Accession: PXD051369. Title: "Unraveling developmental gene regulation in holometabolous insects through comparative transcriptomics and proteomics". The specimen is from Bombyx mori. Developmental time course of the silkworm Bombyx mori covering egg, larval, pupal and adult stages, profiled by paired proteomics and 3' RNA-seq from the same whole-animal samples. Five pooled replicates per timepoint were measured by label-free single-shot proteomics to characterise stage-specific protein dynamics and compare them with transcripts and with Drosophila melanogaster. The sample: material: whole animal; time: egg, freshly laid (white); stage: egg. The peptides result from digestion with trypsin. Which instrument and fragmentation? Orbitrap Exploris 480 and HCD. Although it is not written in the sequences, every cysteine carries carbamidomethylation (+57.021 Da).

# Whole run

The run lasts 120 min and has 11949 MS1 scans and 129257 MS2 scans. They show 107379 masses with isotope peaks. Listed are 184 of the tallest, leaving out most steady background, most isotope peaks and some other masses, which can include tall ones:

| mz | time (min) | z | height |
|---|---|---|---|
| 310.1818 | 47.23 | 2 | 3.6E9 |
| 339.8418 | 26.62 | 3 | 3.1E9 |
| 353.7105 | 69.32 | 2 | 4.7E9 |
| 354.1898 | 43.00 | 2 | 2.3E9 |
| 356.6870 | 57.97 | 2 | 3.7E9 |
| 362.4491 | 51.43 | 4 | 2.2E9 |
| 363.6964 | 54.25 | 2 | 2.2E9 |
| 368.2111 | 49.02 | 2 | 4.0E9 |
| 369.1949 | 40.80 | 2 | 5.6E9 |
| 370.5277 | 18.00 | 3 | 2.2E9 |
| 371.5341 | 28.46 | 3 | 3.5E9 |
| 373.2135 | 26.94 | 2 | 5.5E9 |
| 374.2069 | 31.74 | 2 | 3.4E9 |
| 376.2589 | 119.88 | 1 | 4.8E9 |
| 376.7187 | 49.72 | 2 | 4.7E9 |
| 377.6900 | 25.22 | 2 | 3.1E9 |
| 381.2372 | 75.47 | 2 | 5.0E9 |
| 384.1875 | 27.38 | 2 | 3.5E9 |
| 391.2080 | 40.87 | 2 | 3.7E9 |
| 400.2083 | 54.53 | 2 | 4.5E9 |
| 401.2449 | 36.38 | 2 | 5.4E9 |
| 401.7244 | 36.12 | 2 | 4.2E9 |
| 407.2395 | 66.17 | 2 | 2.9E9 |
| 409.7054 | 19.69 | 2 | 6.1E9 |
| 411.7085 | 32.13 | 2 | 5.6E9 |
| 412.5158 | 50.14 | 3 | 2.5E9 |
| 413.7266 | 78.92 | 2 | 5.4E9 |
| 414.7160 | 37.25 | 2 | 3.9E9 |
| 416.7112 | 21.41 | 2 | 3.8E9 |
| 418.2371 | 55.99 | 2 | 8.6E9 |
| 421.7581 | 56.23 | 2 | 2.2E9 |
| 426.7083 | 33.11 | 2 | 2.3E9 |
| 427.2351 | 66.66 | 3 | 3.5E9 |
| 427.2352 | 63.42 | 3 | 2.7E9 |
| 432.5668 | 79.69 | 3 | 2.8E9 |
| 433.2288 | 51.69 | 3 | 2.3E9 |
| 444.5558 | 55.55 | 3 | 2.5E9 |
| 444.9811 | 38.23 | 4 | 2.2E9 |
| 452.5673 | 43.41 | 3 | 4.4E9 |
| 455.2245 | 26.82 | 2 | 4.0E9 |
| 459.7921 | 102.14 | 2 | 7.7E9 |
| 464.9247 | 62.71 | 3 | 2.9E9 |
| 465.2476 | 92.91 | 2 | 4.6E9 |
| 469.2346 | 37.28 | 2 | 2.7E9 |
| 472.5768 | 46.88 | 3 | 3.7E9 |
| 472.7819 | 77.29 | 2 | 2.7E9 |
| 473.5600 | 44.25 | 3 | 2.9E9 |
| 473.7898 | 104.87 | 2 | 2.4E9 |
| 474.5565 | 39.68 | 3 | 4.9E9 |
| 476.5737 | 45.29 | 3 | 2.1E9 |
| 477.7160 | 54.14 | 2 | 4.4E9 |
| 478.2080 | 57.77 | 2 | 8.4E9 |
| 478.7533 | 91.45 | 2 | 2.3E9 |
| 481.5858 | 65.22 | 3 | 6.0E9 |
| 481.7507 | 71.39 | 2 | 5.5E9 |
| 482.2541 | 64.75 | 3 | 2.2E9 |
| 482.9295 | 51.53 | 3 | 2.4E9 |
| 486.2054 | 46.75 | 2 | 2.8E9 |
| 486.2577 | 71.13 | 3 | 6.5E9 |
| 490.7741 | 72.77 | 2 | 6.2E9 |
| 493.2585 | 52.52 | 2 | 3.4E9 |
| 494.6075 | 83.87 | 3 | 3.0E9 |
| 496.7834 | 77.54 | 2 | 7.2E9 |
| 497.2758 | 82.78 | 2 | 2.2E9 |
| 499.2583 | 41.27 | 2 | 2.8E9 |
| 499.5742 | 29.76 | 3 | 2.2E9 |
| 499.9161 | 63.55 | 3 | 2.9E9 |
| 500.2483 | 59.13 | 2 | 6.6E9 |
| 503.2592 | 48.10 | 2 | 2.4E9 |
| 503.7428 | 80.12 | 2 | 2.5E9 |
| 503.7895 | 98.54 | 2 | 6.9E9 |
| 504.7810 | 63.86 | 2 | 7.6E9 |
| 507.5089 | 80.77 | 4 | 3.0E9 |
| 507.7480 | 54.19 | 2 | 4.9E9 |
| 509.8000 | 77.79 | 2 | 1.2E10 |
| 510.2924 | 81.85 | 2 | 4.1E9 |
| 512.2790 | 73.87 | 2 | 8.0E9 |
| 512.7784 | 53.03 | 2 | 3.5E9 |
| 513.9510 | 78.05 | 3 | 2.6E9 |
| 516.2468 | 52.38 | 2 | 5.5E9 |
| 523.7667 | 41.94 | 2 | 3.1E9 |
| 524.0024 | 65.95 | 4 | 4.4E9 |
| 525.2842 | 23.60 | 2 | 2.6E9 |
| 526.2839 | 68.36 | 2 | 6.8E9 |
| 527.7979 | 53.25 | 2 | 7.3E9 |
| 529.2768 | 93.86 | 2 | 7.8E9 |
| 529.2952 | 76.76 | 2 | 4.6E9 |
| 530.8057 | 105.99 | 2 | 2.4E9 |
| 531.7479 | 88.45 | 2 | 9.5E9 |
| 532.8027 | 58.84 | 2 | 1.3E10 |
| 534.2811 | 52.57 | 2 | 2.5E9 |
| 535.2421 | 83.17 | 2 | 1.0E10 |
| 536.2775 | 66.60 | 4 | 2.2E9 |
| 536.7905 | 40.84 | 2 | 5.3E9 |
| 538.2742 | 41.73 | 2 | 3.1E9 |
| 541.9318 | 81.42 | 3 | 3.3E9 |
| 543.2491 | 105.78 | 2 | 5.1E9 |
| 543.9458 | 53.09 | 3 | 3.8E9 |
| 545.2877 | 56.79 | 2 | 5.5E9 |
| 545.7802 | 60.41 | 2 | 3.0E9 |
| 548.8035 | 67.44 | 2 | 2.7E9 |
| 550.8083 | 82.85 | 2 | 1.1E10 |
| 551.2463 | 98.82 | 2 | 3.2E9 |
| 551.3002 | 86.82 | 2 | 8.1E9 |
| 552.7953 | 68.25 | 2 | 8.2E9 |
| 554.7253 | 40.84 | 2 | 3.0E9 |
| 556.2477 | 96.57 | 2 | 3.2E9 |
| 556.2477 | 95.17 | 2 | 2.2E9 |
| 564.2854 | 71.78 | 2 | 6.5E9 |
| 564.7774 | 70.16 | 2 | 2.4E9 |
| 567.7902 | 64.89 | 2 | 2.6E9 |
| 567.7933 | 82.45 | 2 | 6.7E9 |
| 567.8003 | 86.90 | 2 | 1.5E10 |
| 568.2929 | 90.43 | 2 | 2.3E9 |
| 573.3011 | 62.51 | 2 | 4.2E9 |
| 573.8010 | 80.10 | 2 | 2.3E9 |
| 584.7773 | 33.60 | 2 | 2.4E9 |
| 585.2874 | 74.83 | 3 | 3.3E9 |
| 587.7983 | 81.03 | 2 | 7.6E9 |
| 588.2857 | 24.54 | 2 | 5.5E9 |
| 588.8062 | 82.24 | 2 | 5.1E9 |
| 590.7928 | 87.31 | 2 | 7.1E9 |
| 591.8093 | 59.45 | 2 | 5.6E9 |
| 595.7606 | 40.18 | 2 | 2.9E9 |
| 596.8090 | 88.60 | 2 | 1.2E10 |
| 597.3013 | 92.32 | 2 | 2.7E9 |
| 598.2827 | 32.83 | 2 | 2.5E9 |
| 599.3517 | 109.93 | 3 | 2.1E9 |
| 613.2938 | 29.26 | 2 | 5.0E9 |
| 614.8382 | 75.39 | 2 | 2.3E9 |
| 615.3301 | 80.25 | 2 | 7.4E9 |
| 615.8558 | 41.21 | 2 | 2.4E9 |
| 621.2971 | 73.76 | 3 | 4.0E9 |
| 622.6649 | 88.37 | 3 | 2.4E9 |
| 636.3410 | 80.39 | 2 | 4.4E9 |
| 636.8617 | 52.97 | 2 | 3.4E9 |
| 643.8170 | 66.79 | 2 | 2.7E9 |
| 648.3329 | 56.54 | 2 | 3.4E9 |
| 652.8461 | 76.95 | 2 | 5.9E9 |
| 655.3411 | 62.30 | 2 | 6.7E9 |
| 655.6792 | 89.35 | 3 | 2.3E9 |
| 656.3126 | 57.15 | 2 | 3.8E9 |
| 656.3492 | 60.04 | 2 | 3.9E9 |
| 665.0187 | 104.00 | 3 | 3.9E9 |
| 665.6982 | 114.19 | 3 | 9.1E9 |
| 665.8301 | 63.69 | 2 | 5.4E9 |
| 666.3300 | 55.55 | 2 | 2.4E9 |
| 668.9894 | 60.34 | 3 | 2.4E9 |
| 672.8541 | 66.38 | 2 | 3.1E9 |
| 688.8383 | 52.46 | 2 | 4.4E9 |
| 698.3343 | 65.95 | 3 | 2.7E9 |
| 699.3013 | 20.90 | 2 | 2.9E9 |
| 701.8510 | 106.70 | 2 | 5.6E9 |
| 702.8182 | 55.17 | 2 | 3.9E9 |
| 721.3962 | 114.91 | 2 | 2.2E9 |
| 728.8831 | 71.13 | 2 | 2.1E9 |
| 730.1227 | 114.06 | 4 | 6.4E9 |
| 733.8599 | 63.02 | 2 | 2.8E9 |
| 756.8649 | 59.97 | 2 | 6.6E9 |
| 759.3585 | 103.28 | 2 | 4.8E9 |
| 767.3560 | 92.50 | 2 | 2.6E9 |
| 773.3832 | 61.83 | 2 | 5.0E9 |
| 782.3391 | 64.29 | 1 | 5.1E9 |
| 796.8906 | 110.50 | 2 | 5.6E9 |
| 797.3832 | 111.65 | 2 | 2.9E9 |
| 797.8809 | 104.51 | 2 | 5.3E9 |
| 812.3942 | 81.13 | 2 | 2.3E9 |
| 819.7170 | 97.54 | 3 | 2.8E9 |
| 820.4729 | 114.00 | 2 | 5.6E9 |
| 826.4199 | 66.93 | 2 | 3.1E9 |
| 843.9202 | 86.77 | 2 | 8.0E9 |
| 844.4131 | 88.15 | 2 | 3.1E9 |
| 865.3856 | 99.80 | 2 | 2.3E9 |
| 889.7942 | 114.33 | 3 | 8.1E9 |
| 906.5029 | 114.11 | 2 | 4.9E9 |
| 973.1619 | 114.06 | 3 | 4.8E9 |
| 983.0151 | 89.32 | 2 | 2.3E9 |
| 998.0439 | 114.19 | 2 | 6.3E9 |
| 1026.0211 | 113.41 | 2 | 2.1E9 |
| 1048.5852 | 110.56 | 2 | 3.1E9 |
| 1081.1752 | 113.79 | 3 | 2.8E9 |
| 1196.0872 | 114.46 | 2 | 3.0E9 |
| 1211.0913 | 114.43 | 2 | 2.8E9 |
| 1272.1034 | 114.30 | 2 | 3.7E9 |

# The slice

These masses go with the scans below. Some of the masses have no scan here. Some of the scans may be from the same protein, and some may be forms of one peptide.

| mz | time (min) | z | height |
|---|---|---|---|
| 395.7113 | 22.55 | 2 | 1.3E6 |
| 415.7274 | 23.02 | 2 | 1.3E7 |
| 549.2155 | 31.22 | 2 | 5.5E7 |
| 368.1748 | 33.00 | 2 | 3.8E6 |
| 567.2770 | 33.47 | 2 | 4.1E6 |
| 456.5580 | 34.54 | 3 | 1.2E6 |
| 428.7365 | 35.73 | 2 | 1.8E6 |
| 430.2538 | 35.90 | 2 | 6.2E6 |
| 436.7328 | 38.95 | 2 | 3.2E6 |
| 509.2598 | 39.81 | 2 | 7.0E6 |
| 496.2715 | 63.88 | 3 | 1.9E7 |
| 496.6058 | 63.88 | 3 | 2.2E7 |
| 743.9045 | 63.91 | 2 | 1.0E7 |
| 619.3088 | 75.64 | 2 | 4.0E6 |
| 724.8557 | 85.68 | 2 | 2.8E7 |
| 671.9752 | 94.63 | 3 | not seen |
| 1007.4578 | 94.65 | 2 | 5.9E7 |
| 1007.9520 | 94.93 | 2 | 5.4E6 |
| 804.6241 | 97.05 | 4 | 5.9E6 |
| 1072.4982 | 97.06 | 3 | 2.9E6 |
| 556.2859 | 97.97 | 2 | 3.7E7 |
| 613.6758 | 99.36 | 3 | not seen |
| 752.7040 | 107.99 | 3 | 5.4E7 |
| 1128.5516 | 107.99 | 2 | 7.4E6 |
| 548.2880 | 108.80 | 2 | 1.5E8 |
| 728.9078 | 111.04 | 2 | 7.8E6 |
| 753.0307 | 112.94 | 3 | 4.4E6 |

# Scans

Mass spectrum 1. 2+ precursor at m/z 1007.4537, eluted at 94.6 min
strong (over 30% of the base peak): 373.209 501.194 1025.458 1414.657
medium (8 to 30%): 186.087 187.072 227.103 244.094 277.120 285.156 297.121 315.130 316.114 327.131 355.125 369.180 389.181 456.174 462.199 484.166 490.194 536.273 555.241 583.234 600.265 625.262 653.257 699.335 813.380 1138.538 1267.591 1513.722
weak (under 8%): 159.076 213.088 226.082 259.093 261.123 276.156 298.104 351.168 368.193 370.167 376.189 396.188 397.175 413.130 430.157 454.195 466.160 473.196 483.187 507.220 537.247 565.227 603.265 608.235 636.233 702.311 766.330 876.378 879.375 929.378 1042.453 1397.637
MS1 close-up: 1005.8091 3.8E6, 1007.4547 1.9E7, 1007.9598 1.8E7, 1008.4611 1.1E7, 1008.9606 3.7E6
Assignment: GEENAVFEIPDNYYPEK
Posterior probability: 99%
Matched peaks:
* 1025.46 = y8
* 373.21 = y3
* 1414.66 = y11
* 501.19 = b5
* 536.27 = y4
* 490.19 = int. PDNY
* 1138.54 = y9
* 653.26 = int. PDNYY
* 187.07 = b2
* 1513.72 = y12
* 1267.59 = y10
* 484.17 = b5-NH3
* 327.13 = int. PDN
* 315.13 = int. ENA
* 813.38 = y6
* 600.27 = b6
* 583.23 = b6-NH3
* 699.34 = y5
* 227.10 = int. PE
* 244.09 = int. EN
* 186.09 = int. NA
* 316.11 = b3
* 277.12 = int. FE
* 285.16 = int. NAV
* 297.12 = int. ENA-H2O
* 226.08 = int. EN-H2O
* 213.09 = int. PD
* 276.16 = y2
* 159.08 = a2
* 430.16 = b4
* 413.13 = b4-NH3
* 261.12 = int. YP
* 876.38 = b8
* 298.10 = b3-H2O
* 259.09 = int. EE
* 473.20 = a5
* 376.19 = int. VFE
* 483.19 = b5-H2O
* 1397.64 = y11-NH3

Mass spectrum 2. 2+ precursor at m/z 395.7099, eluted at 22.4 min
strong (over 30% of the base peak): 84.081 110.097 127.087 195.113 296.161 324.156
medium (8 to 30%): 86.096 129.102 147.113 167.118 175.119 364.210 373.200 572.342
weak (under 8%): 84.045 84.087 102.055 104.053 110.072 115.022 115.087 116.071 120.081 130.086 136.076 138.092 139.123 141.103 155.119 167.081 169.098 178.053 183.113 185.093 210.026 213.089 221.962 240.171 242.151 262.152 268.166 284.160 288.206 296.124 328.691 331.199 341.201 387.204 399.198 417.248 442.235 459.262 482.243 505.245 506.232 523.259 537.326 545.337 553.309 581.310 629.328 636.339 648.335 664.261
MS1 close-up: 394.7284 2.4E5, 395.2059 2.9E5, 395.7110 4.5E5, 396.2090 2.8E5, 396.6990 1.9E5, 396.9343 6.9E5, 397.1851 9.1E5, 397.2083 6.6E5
Assignment: no peptide assigned

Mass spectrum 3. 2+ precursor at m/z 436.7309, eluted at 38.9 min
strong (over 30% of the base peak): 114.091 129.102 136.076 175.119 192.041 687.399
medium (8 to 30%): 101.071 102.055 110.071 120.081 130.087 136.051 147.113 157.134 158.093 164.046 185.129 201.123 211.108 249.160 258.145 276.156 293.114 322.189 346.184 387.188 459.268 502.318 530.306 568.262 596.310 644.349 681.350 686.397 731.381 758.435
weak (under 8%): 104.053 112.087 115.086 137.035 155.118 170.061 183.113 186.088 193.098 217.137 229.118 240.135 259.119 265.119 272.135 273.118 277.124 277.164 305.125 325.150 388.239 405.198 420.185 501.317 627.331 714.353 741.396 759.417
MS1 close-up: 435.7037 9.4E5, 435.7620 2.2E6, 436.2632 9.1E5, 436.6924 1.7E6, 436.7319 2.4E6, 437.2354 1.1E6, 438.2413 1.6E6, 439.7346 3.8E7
Assignment: (ac)-VSNAIGNR
Posterior probability: 90%
Matched peaks:
* 175.12 = y1
* 114.09 = a1
* 644.35 = y6
* 731.38 = y7
* 346.18 = y3
* 459.27 = y4
* 530.31 = y5
* 201.12 = a2
* 158.09 = y1-NH3
* 211.11 = b2-H2O
* 714.35 = y7-NH3
* 229.12 = b2
* 273.12 = int. SNA
* 112.09 = R-NH3 immonium
* 325.15 = b3-H2O
* 272.14 = y2-NH3

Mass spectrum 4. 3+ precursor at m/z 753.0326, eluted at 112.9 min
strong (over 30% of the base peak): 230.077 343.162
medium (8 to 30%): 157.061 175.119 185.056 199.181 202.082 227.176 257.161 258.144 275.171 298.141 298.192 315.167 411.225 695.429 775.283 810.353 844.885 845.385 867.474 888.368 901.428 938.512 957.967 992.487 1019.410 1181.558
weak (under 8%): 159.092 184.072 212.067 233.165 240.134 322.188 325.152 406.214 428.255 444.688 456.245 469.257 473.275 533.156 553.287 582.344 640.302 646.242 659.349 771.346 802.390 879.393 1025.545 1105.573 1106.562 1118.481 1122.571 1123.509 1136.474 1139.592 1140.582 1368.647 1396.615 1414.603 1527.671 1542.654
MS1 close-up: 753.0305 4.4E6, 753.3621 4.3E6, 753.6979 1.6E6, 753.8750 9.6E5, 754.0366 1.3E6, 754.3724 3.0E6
Assignment: N(deam)NLLLFFDRPSEPCFMQK
Posterior probability: 55%
Lower-ranked matches: NN(deam)LLLFFDRPSEPCFMQK - 40%
Matched peaks, taking the likeliest candidate:
* 230.08 = b2
* 343.16 = b3
* 901.43 = y14++
* 845.39 = y13++ iso1
* 844.89 = y13++
* 258.14 = y2-NH3
* 810.35 = y6
* 315.17 = a3
* 257.16 = y2-H2O
* 957.97 = y15++
* 227.18 = int. LL
* 199.18 = int. LL-CO
* 202.08 = a2
* 275.17 = y2
* 406.21 = y3
* 456.25 = b4
* 771.35 = y12++
* 1123.51 = y9
* 428.26 = a4
* 640.30 = y10++
* 553.29 = y4
* 212.07 = b2-H2O
* 325.15 = b3-H2O

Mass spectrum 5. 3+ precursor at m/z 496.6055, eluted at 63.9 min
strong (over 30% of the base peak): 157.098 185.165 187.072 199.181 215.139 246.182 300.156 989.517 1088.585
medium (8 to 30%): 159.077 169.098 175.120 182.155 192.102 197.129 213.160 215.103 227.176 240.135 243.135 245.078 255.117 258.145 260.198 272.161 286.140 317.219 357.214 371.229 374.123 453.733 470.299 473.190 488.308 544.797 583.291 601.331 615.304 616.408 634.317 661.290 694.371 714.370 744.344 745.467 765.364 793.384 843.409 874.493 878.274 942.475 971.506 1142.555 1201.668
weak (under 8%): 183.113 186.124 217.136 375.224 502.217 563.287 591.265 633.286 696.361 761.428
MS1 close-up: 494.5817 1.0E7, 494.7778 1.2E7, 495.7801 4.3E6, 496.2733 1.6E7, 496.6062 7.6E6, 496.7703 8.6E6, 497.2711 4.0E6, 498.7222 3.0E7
Assignment: VGEIVDEEKLEVK selected as M+1
Posterior probability: 99%
Matched peaks:
* 989.52 = y8
* 300.16 = int. GEI
* 1088.59 = y9
* 246.18 = y2
* 157.10 = b2
* 488.31 = y4
* 874.49 = y7
* 616.41 = y5
* 544.80 = y9++
* 286.14 = b3
* 371.23 = int. EKL
* 258.15 = a3
* 357.21 = y3-H2O
* 473.19 = int. VDEE
* 1201.67 = y10
* 971.51 = y8-H2O
* 694.37 = y12++
* 374.12 = int. DEE
* 470.30 = y4-H2O
* 375.22 = y3
* 502.22 = int. DEEK

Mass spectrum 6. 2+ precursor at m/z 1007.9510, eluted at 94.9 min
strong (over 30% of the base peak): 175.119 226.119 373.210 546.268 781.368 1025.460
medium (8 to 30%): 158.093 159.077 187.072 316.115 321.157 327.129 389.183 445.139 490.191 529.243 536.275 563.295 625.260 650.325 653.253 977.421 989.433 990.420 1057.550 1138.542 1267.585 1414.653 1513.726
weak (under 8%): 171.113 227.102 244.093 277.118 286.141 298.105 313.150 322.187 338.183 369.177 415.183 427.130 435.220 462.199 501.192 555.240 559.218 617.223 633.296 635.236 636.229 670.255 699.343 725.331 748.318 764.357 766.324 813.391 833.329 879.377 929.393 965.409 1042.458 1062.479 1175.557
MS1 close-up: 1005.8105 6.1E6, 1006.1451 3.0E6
Compared with scan 1, this peptide measures about 0.99 Da heavier. Shared peaks include scan 1's y3, y4, y5, y8, y9, y10, y11 and y12.
Assignment: GEEN(deam)AVFEIPDNYYPEK
Posterior probability: 95%
Matched peaks:
* 1025.46 = y8
* 373.21 = y3
* 1414.65 = y11
* 187.07 = b2
* 536.28 = y4
* 1138.54 = y9
* 316.12 = b3
* 1267.59 = y10
* 490.19 = int. PDNY
* 159.08 = a2
* 327.13 = int. PDN
* 1513.73 = y12
* 298.11 = b3-H2O
* 699.34 = y5
* 286.14 = int. N(deam)AV
* 415.18 = int. EN(deam)AV
* 748.32 = b7

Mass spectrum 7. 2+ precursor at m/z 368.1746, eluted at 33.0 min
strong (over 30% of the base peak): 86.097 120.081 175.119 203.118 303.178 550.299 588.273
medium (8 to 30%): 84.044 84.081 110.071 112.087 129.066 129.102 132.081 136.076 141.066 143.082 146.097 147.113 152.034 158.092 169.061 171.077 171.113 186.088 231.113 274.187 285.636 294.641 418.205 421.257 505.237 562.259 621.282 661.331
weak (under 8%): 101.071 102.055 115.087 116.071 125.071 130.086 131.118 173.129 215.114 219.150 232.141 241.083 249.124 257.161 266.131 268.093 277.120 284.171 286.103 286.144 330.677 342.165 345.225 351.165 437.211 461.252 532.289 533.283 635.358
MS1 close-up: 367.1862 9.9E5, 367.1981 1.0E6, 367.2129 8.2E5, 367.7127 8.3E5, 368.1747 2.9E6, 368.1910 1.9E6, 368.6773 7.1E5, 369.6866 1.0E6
Assignment: (+26)-FGSDAGR
Posterior probability: 80%
Matched peaks:
* 120.08 = F immonium
* 175.12 = y1
* 303.18 = y3
* 203.12 = a2
* 418.21 = y4
* 505.24 = y5
* 146.10 = a1
* 231.11 = b2
* 158.09 = y1-NH3
* 562.26 = y6
* 112.09 = R-NH3 immonium
* 215.11 = y2-NH3
* 232.14 = y2

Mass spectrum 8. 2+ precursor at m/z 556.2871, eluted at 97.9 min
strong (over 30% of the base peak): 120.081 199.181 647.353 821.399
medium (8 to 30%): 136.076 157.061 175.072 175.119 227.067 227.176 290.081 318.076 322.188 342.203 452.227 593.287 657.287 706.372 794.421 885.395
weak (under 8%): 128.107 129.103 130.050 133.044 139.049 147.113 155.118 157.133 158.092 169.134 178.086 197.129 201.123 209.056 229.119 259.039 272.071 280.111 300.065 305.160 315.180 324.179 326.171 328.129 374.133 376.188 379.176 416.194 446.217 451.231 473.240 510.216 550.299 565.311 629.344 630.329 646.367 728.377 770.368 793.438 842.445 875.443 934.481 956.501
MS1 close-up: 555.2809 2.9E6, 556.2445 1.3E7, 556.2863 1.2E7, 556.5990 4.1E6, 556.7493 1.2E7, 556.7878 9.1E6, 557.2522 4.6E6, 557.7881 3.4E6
Assignment: LIDIFMGM(ox)R
Posterior probability: 80%
Lower-ranked matches: LIDIFM(ox)GMR - 15%
Matched peaks, taking the likeliest candidate:
* 120.08 = F immonium
* 199.18 = a2
* 821.40 = y7-CH4SO
* 175.12 = y1
* 593.29 = y5-CH4SO
* 342.20 = b3
* 885.40 = y7
* 706.37 = y6-CH4SO
* 657.29 = y5
* 227.18 = b2
* 770.37 = y6
* 510.22 = y4
* 158.09 = y1-NH3
* 446.22 = y4-CH4SO
* 934.48 = y8-CH4SO
* 379.18 = y3
* 376.19 = int. DIF
* 315.18 = y3-CH4SO

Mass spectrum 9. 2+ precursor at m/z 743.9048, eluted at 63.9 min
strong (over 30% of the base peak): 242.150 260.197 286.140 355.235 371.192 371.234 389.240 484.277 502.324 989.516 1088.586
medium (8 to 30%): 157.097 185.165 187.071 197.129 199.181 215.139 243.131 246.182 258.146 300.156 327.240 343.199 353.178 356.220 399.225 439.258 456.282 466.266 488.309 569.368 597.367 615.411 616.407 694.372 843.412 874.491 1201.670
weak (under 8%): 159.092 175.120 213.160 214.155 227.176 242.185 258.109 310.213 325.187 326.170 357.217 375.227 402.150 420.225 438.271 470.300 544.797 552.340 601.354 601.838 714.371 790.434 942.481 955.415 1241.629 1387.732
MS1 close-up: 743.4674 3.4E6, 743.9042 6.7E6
Assignment: VGEIVDEEKLEVK
Posterior probability: 99%
Matched peaks:
* 286.14 = b3
* 1088.59 = y9
* 989.52 = y8
* 157.10 = b2
* 300.16 = int. GEI
* 246.18 = y2
* 399.23 = b4
* 874.49 = y7
* 1201.67 = y10
* 616.41 = y5
* 694.37 = y12++
* 488.31 = y4
* 258.15 = a3
* 544.80 = y9++
* 1241.63 = b11
* 357.22 = y3-H2O
* 470.30 = y4-H2O
* 1387.73 = y12
* 375.23 = y3

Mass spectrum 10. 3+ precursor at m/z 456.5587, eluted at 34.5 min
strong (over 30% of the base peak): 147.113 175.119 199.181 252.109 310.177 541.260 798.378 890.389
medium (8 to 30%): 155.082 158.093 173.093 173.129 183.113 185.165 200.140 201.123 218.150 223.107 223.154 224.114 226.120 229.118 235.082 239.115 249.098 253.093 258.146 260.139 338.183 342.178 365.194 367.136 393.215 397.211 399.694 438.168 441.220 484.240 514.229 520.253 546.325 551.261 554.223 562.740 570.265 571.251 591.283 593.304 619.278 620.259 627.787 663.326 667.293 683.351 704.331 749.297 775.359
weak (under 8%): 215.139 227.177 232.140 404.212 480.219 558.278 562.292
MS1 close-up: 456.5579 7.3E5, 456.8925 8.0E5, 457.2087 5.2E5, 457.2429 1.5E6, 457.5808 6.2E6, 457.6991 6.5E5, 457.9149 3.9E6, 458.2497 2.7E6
Assignment: IINHDAYGSSYK
Posterior probability: 99%
Matched peaks:
* 147.11 = y1
* 199.18 = a2
* 541.26 = y5
* 890.39 = y8
* 310.18 = y2
* 514.23 = y9++
* 775.36 = y7
* 397.21 = y3
* 704.33 = y6
* 571.25 = y10++
* 619.28 = y11-NH3++
* 367.14 = int. NHD
* 593.30 = b5
* 365.19 = int. INH
* 627.79 = y11++
* 484.24 = y4
* 562.74 = y10-NH3++
* 480.22 = int. INHD
* 227.18 = b2

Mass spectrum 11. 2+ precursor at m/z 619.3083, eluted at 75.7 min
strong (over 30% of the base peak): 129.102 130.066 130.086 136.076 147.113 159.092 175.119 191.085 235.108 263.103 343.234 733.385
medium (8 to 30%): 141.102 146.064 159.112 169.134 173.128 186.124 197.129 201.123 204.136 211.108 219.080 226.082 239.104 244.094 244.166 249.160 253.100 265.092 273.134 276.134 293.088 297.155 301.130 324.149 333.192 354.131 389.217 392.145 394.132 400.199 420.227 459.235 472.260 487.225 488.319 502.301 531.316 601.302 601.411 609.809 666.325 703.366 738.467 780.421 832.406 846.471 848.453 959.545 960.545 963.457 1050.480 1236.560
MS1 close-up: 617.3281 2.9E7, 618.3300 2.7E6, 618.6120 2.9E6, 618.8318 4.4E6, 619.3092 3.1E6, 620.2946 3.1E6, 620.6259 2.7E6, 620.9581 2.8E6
Assignment: DFELGSSLGQGK
Posterior probability: 99%
Matched peaks:
* 235.11 = a2
* 147.11 = y1
* 129.10 = y1-H2O
* 130.09 = y1-NH3
* 733.39 = y8
* 263.10 = b2
* 487.23 = b4-H2O
* 392.15 = b3
* 846.47 = y9
* 389.22 = y4
* 186.12 = y2-H2O
* 204.14 = y2
* 502.30 = y5

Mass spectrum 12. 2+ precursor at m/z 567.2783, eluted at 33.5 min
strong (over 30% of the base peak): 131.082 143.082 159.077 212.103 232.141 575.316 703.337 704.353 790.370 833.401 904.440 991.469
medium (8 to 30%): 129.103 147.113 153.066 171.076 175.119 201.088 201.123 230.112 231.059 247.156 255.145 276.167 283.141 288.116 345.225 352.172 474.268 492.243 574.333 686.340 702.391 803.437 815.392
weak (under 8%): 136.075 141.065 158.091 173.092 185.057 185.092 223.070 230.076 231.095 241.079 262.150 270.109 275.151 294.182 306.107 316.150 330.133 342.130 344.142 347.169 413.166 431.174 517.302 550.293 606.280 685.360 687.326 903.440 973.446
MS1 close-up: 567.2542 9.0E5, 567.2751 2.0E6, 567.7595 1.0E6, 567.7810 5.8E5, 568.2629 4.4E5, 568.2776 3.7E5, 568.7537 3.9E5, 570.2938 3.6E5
Assignment: AASAEETEIGR
Posterior probability: 99%
Matched peaks:
* 704.35 = y6
* 833.40 = y7
* 991.47 = y9
* 232.14 = y2
* 575.32 = y5
* 143.08 = b2
* 904.44 = y8
* 159.08 = int. AS
* 212.10 = b3-H2O
* 131.08 = int. AS-CO
* 230.11 = b3
* 175.12 = y1
* 345.23 = y3
* 474.27 = y4
* 283.14 = b4-H2O
* 815.39 = y7-H2O
* 686.34 = y6-H2O
* 201.09 = int. AE
* 173.09 = int. AE-CO
* 141.07 = int. AS-H2O
* 330.13 = int. AEE
* 431.17 = int. AEET
* 158.09 = y1-NH3
* 687.33 = y6-NH3

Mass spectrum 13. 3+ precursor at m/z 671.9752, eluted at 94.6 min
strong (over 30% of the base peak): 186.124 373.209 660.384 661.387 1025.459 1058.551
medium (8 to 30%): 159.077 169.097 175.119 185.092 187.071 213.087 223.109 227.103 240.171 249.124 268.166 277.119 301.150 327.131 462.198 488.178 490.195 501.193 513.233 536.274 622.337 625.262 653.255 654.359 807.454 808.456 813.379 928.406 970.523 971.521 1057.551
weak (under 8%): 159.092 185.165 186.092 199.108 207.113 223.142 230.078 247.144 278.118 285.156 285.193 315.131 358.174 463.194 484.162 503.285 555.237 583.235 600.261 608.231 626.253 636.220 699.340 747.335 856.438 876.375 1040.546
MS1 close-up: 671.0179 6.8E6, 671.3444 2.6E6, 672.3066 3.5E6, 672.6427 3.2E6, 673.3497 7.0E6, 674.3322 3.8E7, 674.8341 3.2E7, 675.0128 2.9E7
Same neutral mass as scan 1, in a different charge state and at about the same time. Shared peaks include that scan's b5, b6, b8, y3, y4, y5, y6 and y8.
Assignment: GEENAVFEIPDNYYPEK
Posterior probability: 99%
Matched peaks:
* 1025.46 = y8
* 373.21 = y3
* 513.23 = y8++
* 928.41 = y7
* 536.27 = y4
* 490.20 = int. PDNY
* 327.13 = int. PDN
* 187.07 = b2
* 813.38 = y6
* 159.08 = a2
* 653.26 = int. PDNYY
* 501.19 = b5
* 600.26 = b6
* 583.24 = b6-NH3
* 315.13 = int. ENA
* 699.34 = y5
* 876.38 = b8
* 285.16 = int. NAV
* 747.34 = b7

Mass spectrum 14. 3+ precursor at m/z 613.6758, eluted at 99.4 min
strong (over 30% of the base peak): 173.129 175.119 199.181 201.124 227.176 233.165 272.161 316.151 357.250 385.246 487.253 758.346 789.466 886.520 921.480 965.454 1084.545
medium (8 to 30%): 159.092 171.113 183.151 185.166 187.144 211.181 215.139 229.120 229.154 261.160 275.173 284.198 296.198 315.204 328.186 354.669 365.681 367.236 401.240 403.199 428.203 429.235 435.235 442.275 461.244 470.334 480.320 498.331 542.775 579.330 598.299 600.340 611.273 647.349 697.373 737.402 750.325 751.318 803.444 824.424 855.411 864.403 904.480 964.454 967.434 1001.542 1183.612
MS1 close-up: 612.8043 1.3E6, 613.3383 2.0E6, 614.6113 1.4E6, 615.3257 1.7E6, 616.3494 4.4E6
Assignment: ILSLDIVYPSHIPDGAK selected as M+1
Posterior probability: 99%
Matched peaks:
* 199.18 = a2
* 921.48 = y9
* 487.25 = y5
* 316.15 = int. SLD
* 201.12 = y2-NH3
* 227.18 = b2
* 1084.55 = y10
* 429.24 = int. LSLD
* 275.17 = y3
* 737.40 = y7
* 542.78 = y10++
* 296.20 = b3-H2O
* 328.19 = int. DIV
* 435.24 = int. PSHI
* 1183.61 = y11
* 824.42 = y8
* 461.24 = y9++
* 600.34 = y6

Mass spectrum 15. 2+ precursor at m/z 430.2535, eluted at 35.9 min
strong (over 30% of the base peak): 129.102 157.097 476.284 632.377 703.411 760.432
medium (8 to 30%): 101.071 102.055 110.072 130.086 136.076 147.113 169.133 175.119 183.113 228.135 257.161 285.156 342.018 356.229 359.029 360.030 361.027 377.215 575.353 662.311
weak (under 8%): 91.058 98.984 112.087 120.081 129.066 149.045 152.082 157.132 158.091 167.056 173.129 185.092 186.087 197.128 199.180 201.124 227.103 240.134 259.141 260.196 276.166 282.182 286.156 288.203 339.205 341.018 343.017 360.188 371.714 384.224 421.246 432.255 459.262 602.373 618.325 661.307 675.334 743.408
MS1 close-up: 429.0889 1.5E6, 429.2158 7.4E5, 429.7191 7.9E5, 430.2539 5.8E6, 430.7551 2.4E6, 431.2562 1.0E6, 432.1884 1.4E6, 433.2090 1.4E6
Assignment: VGAGVVTTR
Posterior probability: 99%
Matched peaks:
* 760.43 = y8
* 157.10 = b2
* 476.28 = y4
* 632.38 = y6
* 129.10 = a2
* 703.41 = y7
* 175.12 = y1
* 377.22 = y3
* 575.35 = y5
* 285.16 = b4
* 257.16 = a4
* 228.14 = b3
* 183.11 = int. VT-H2O
* 356.23 = a5
* 101.07 = int. GA-CO
* 129.07 = int. GA
* 158.09 = y1-NH3
* 186.09 = int. GAG
* 259.14 = y2-NH3
* 371.71 = y8-H2O++
* 360.19 = y3-NH3
* 276.17 = y2
* 384.22 = b5
* 112.09 = R-NH3 immonium
* 459.26 = y4-NH3
* 421.25 = parent-H2O++
* 743.41 = y8-NH3
* 201.12 = int. VT
* 173.13 = int. VT-CO

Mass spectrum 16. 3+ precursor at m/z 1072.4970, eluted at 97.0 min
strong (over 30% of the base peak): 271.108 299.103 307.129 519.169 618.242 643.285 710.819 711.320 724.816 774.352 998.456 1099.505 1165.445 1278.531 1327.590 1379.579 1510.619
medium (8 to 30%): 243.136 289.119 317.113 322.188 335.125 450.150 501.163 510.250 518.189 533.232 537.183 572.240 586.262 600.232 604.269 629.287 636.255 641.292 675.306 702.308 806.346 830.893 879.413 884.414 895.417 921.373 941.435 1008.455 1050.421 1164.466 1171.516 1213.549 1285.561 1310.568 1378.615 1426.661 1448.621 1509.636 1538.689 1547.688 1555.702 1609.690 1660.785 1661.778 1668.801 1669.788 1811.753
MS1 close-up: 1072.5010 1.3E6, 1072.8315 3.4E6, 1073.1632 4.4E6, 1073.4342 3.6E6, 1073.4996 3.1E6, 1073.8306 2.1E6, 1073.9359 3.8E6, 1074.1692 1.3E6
Assignment: FTHLQHDEYNYVIEVNNTGGGSVMGMFR
Posterior probability: 99%
Matched peaks:
* 724.82 = b11++
* 643.29 = b10++
* 998.46 = y10
* 1327.59 = y13
* 774.35 = b12++
* 1099.51 = y11
* 1213.55 = y12
* 1547.69 = b12
* 1555.70 = y15
* 510.25 = y4
* 1448.62 = b11
* 1426.66 = y14
* 1285.56 = b10
* 1310.57 = y13-NH3
* 941.44 = y9
* 641.29 = y5
* 1668.80 = y16
* 1538.69 = y15-NH3
* 243.14 = int. IE
* 586.26 = b9++
* 322.19 = y2
* 884.41 = y8
* 1171.52 = b9
* 1661.78 = b13 iso1
* 1008.46 = b8
* 879.41 = b7
* 830.89 = b13++
* 895.42 = b14++
* 1660.79 = b13

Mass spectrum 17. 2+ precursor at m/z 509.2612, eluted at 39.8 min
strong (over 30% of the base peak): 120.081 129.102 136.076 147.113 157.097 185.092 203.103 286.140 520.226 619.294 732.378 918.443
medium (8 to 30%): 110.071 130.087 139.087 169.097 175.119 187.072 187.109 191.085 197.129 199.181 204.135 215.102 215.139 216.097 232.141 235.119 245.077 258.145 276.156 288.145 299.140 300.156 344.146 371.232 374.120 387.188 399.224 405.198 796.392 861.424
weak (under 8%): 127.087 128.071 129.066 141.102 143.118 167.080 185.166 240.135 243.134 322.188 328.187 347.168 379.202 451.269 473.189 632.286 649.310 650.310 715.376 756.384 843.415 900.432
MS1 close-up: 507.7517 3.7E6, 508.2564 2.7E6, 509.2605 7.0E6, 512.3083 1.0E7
Against scan 9, the neutral mass is about 469.29 Da lighter. Shared peaks include scan 9's b2, b3 and b4. Shifted by that mass: that scan's y7 to 405.20 (y3 here), y8 to 520.23 (y4 here), y9 to 619.29 (y5 here), y10 to 732.38 (y6 here), y12 to 918.44 (y8 here).
Assignment: VGEIVDEEK
Posterior probability: 99%
Matched peaks:
* 918.44 = y8
* 619.29 = y5
* 129.10 = a2
* 157.10 = b2
* 520.23 = y4
* 732.38 = y6
* 286.14 = b3
* 147.11 = y1
* 258.15 = a3
* 276.16 = y2
* 130.09 = y1-NH3
* 300.16 = int. GEI
* 387.19 = y3-H2O
* 861.42 = y7
* 187.07 = int. GE
* 405.20 = y3
* 245.08 = int. DE
* 139.09 = b2-H2O
* 215.14 = int. EI-CO
* 371.23 = a4
* 344.15 = int. VDE
* 187.11 = int. VD-CO
* 374.12 = int. DEE
* 215.10 = int. VD
* 399.22 = b4
* 900.43 = y8-H2O
* 473.19 = int. VDEE
* 843.42 = y7-H2O
* 243.13 = int. EI
* 328.19 = int. IVD

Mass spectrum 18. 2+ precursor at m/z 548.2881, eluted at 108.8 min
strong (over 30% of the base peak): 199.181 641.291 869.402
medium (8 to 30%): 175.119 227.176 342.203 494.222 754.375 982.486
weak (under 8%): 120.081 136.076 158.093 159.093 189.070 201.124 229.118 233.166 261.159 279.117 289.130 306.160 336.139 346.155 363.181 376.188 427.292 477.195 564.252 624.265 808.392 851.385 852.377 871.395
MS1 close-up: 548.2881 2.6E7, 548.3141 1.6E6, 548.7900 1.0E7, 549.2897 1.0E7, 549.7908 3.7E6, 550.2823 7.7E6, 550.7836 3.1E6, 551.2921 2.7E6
Assignment: LIDIFMGMR
Posterior probability: 99%
Matched peaks:
* 869.40 = y7
* 199.18 = a2
* 641.29 = y5
* 754.38 = y6
* 342.20 = b3
* 227.18 = b2
* 494.22 = y4
* 175.12 = y1
* 982.49 = y8
* 229.12 = int. ID
* 201.12 = int. ID-CO
* 363.18 = y3
* 376.19 = int. DIF
* 120.08 = F immonium
* 346.16 = y3-NH3
* 477.20 = y4-NH3
* 624.27 = y5-NH3
* 158.09 = y1-NH3
* 852.38 = y7-NH3
* 261.16 = int. IF
* 336.14 = int. FMG
* 289.13 = y2-NH3
* 189.07 = int. MG
* 233.17 = int. IF-CO
* 851.39 = y7-H2O
* 306.16 = y2
* 279.12 = int. FM

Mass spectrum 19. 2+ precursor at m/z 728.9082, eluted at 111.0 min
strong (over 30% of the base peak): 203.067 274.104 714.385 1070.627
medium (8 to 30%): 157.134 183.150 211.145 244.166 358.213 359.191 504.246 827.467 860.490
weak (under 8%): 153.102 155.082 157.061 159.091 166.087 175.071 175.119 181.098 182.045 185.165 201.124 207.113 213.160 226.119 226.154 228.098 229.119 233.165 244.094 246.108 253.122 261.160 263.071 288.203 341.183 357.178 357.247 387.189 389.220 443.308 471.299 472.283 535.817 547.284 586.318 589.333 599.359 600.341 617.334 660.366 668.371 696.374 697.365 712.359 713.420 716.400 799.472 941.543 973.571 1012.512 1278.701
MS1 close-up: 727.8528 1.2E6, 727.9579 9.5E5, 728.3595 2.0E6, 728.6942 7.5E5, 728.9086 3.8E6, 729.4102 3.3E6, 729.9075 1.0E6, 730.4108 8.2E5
Assignment: SDAIPIFLQDIPK
Posterior probability: 99%
Matched peaks:
* 274.10 = b3
* 203.07 = b2
* 1070.63 = y9
* 714.39 = int. PIFLQD
* 183.15 = int. IP-CO
* 244.17 = y2
* 211.15 = int. IP
* 860.49 = y7
* 358.21 = int. PIF
* 504.25 = int. FLQD
* 359.19 = a4
* 201.12 = int. DI-CO
* 246.11 = a3
* 357.18 = int. LQD
* 471.30 = int. IPIF
* 600.34 = y5
* 599.36 = int. PIFLQ
* 713.42 = y6
* 175.07 = a2
* 244.09 = int. QD
* 535.82 = y9++
* 973.57 = y8
* 357.25 = y3
* 387.19 = b4
* 261.16 = int. IF
* 233.17 = int. IF-CO
* 226.15 = y2-H2O
* 389.22 = int. FLQ
* 229.12 = int. DI

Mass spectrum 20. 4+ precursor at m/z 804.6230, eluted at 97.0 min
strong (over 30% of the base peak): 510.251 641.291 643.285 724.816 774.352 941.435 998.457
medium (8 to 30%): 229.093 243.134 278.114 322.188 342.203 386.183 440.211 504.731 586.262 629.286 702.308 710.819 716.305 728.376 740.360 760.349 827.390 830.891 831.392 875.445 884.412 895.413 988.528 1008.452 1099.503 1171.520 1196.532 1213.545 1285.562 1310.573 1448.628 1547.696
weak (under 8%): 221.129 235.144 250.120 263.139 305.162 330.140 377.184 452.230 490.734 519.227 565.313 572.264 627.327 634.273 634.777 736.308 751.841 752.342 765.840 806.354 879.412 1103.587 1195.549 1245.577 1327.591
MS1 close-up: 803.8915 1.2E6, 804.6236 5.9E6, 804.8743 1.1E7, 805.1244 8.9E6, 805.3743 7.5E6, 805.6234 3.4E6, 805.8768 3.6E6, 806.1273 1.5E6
Same neutral mass as scan 16, at another charge and at about the same time. Shared peaks include scan 16's y4, y5, y8, y9, y10, y11, y12 and y13.
Assignment: FTHLQHDEYNYVIEVNNTGGGSVMGMFR
Posterior probability: 99%
Matched peaks:
* 998.46 = y10
* 643.29 = b10++
* 724.82 = b11++
* 641.29 = y5
* 510.25 = y4
* 774.35 = b12++
* 941.44 = y9
* 740.36 = y6
* 884.41 = y8
* 243.13 = int. IE
* 1099.50 = y11
* 1285.56 = b10
* 504.73 = b8++
* 586.26 = b9++
* 827.39 = y7
* 322.19 = y2
* 895.41 = b14++
* 1547.70 = b12
* 1448.63 = b11
* 1008.45 = b8
* 229.09 = int. NN
* 440.21 = b7++
* 831.39 = b13++ iso1
* 342.20 = int. VIE
* 1310.57 = y13-NH3
* 386.18 = b3
* 278.11 = int. YN
* 1196.53 = y12-NH3
* 1171.52 = b9
* 830.89 = b13++
* 1213.55 = y12
* 716.31 = b11-NH3++
* 634.78 = b10-NH3++
* 627.33 = b5
* 879.41 = b7
* 765.84 = b12-NH3++
* 221.13 = a2
* 305.16 = y2-NH3
* 634.27 = b10-H2O++
* 1327.59 = y13
* 263.14 = int. YV
* 330.14 = int. NNT
* 250.12 = int. YN-CO
* 235.14 = int. YV-CO
* 377.18 = int. NYV

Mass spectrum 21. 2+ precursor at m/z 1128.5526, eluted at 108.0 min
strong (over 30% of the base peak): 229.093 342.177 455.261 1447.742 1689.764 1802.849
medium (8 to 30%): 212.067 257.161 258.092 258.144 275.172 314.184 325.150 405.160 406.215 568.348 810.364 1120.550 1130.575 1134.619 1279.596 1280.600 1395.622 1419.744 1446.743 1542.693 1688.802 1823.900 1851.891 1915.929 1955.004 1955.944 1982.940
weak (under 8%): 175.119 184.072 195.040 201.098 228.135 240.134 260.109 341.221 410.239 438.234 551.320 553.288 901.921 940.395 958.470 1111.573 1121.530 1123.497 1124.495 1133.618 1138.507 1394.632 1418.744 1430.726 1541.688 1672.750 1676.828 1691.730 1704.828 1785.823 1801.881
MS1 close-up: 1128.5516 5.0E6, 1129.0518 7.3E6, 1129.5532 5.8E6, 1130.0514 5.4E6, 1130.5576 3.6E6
Assignment: NNLLLFFDRPSEPCFMQK
Posterior probability: 99%
Matched peaks:
* 342.18 = b3
* 229.09 = b2
* 1447.74 = b12 iso1
* 455.26 = b4
* 258.14 = y2-NH3
* 810.36 = y6
* 1446.74 = b12
* 257.16 = y2-H2O
* 275.17 = y2
* 212.07 = b2-NH3
* 406.22 = y3
* 1280.60 = y10 iso1
* 1419.74 = a12 iso1
* 314.18 = a3
* 325.15 = b3-NH3
* 1279.60 = y10
* 568.35 = b5
* 258.09 = int. PC
* 1134.62 = b9 iso1
* 405.16 = int. PCF
* 341.22 = int. NLL
* 1418.74 = a12
* 1541.69 = y12
* 438.23 = b4-NH3
* 1124.50 = y9 iso1
* 1133.62 = b9
* 553.29 = y4
* 551.32 = b5-NH3
* 1394.63 = y11
* 1123.50 = y9
* 260.11 = int. MQ
* 228.14 = int. NL
* 201.10 = a2

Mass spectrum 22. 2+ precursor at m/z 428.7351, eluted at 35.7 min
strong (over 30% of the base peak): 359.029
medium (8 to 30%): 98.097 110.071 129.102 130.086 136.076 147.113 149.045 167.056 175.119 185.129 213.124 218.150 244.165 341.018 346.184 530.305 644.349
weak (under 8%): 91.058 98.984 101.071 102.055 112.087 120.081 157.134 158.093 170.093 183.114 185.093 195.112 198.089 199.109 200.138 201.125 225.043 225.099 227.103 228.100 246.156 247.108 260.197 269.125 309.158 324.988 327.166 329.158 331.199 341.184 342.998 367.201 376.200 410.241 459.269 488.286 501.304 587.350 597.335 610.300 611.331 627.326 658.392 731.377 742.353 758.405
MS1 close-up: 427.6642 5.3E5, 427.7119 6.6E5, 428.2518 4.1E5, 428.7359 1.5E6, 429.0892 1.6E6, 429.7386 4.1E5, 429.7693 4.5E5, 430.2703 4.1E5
Compared with scan 3, the neutral mass is about 15.99 Da lighter. The peaks in common include that scan's y1, y3, y4, y5, y6 and y7. Moved by the same mass: that scan's b2 to 213.12.
Assignment: (+26)-VSNAIGNR
Posterior probability: 90%
Matched peaks:
* 185.13 = a2
* 644.35 = y6
* 98.10 = a1
* 175.12 = y1
* 346.18 = y3
* 530.31 = y5
* 213.12 = b2
* 459.27 = y4
* 195.11 = b2-H2O
* 327.17 = b3
* 731.38 = y7
* 309.16 = b3-H2O
* 158.09 = y1-NH3
* 627.33 = y6-NH3
* 112.09 = R-NH3 immonium
* 329.16 = y3-NH3

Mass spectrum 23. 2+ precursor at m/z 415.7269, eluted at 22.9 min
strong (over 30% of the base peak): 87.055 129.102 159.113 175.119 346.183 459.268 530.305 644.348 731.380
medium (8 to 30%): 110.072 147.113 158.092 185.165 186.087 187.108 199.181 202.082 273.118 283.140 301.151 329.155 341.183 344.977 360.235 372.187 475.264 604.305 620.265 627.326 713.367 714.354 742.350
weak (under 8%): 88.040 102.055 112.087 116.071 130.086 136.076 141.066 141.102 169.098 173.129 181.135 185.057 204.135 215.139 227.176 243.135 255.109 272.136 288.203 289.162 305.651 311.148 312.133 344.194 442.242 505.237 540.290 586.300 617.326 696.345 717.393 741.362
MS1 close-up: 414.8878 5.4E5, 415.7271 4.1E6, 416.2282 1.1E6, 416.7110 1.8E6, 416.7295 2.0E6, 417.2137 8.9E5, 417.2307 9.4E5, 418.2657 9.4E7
Relative to scan 22, the neutral mass is about 26.02 Da lighter. Shared peaks include scan 22's y1, y3, y4, y5, y6 and y7. Moved by the same mass: scan 22's b2 to 187.11, b3 to 301.15.
Assignment: VSNAIGNR
Posterior probability: 99%
Matched peaks:
* 731.38 = y7
* 644.35 = y6
* 346.18 = y3
* 459.27 = y4
* 159.11 = a2
* 530.31 = y5
* 175.12 = y1
* 87.06 = N immonium
* 187.11 = b2
* 714.35 = y7-NH3
* 158.09 = y1-NH3
* 273.12 = int. SNA
* 202.08 = int. SN
* 627.33 = y6-NH3
* 186.09 = int. NA
* 329.16 = y3-NH3
* 301.15 = b3
* 713.37 = y7-H2O
* 372.19 = b4
* 283.14 = b3-H2O
* 272.14 = y2-NH3
* 169.10 = b2-H2O
* 112.09 = R-NH3 immonium
* 442.24 = y4-NH3
* 344.19 = a4
* 255.11 = int. SNA-H2O
* 289.16 = y2

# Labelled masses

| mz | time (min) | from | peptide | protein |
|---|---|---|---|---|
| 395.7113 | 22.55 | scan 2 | unknown | - |
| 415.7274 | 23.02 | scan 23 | VSNAIGNR | Phenoloxidase subunit 1 (Q27451) |
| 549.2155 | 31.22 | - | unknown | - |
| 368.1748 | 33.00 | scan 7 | (+26)-FGSDAGR (uncertain) | Phenoloxidase subunit 1 (Q27451), if the peptide is right |
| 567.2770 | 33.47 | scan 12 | AASAEETEIGR | Acetyl-CoA hydrolase (A0A8R2AN42) |
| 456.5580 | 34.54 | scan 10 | IINHDAYGSSYK | Aurora-B |
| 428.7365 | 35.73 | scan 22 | (+26)-VSNAIGNR | Phenoloxidase subunit 1 (Q27451) |
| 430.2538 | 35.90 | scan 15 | VGAGVVTTR | Acetyl-CoA hydrolase (A0A8R2AN42) |
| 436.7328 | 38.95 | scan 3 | (ac)-VSNAIGNR | Phenoloxidase subunit 1 (Q27451) |
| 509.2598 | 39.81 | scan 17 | VGEIVDEEK | Cytochrome b5 (Q1HQ61) |
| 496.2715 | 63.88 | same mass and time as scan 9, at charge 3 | VGEIVDEEKLEVK | Cytochrome b5 (Q1HQ61) |
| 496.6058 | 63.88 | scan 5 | VGEIVDEEKLEVK selected as M+1 | Cytochrome b5 (Q1HQ61) |
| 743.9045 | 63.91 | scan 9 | VGEIVDEEKLEVK | Cytochrome b5 (Q1HQ61) |
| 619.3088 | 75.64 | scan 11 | DFELGSSLGQGK | Aurora-B |
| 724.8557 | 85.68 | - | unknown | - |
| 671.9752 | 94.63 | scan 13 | GEENAVFEIPDNYYPEK | Phenoloxidase subunit 1 (Q27451) |
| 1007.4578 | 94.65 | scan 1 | GEENAVFEIPDNYYPEK | Phenoloxidase subunit 1 (Q27451) |
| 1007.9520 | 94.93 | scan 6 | GEEN(deam)AVFEIPDNYYPEK | Phenoloxidase subunit 1 (Q27451) |
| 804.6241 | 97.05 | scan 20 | FTHLQHDEYNYVIEVNNTGGGSVMGMFR | a variant or close relative of Phenoloxidase subunit 1 (Q27451) |
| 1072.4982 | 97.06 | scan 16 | FTHLQHDEYNYVIEVNNTGGGSVMGMFR | a variant or close relative of Phenoloxidase subunit 1 (Q27451) |
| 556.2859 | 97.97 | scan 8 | LIDIFMGM(ox)R (site uncertain) | Phenoloxidase subunit 1 (Q27451) |
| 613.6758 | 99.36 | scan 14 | ILSLDIVYPSHIPDGAK selected as M+1 | Aurora-B |
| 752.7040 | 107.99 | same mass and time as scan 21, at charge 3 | NNLLLFFDRPSEPCFMQK | Phenoloxidase subunit 1 (Q27451) |
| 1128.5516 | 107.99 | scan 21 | NNLLLFFDRPSEPCFMQK | Phenoloxidase subunit 1 (Q27451) |
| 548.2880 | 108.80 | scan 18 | LIDIFMGMR | Phenoloxidase subunit 1 (Q27451) |
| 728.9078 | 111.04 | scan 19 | SDAIPIFLQDIPK | Acetyl-CoA hydrolase (A0A8R2AN42) |
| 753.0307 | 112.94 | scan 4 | N(deam)NLLLFFDRPSEPCFMQK (site uncertain) | Phenoloxidase subunit 1 (Q27451) |

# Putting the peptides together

- Scans 1, 3, 4, 6, 8, 13, 16, 18, 20, 21, 22 and 23: 5 peptides of Phenoloxidase subunit 1 (Q27451) or of its close relatives. Scan 7 may belong here too.
- Scans 5, 9 and 17: 2 peptides of Cytochrome b5 (100134922, Q1HQ61). These scans cover residues 75-87 of its 128 residues.
- Scans 10, 11 and 14: 3 peptides of Aurora kinase (Aurora-B, L8B3S6). These scans cover residues 14-25, 30-41 and 241-257 of its 289 residues.
- Scans 12, 15 and 19: 3 peptides of Acetyl-CoA hydrolase (A0A8R2AN42). These scans cover residues 136-148, 232-242 and 418-426 of its 479 residues.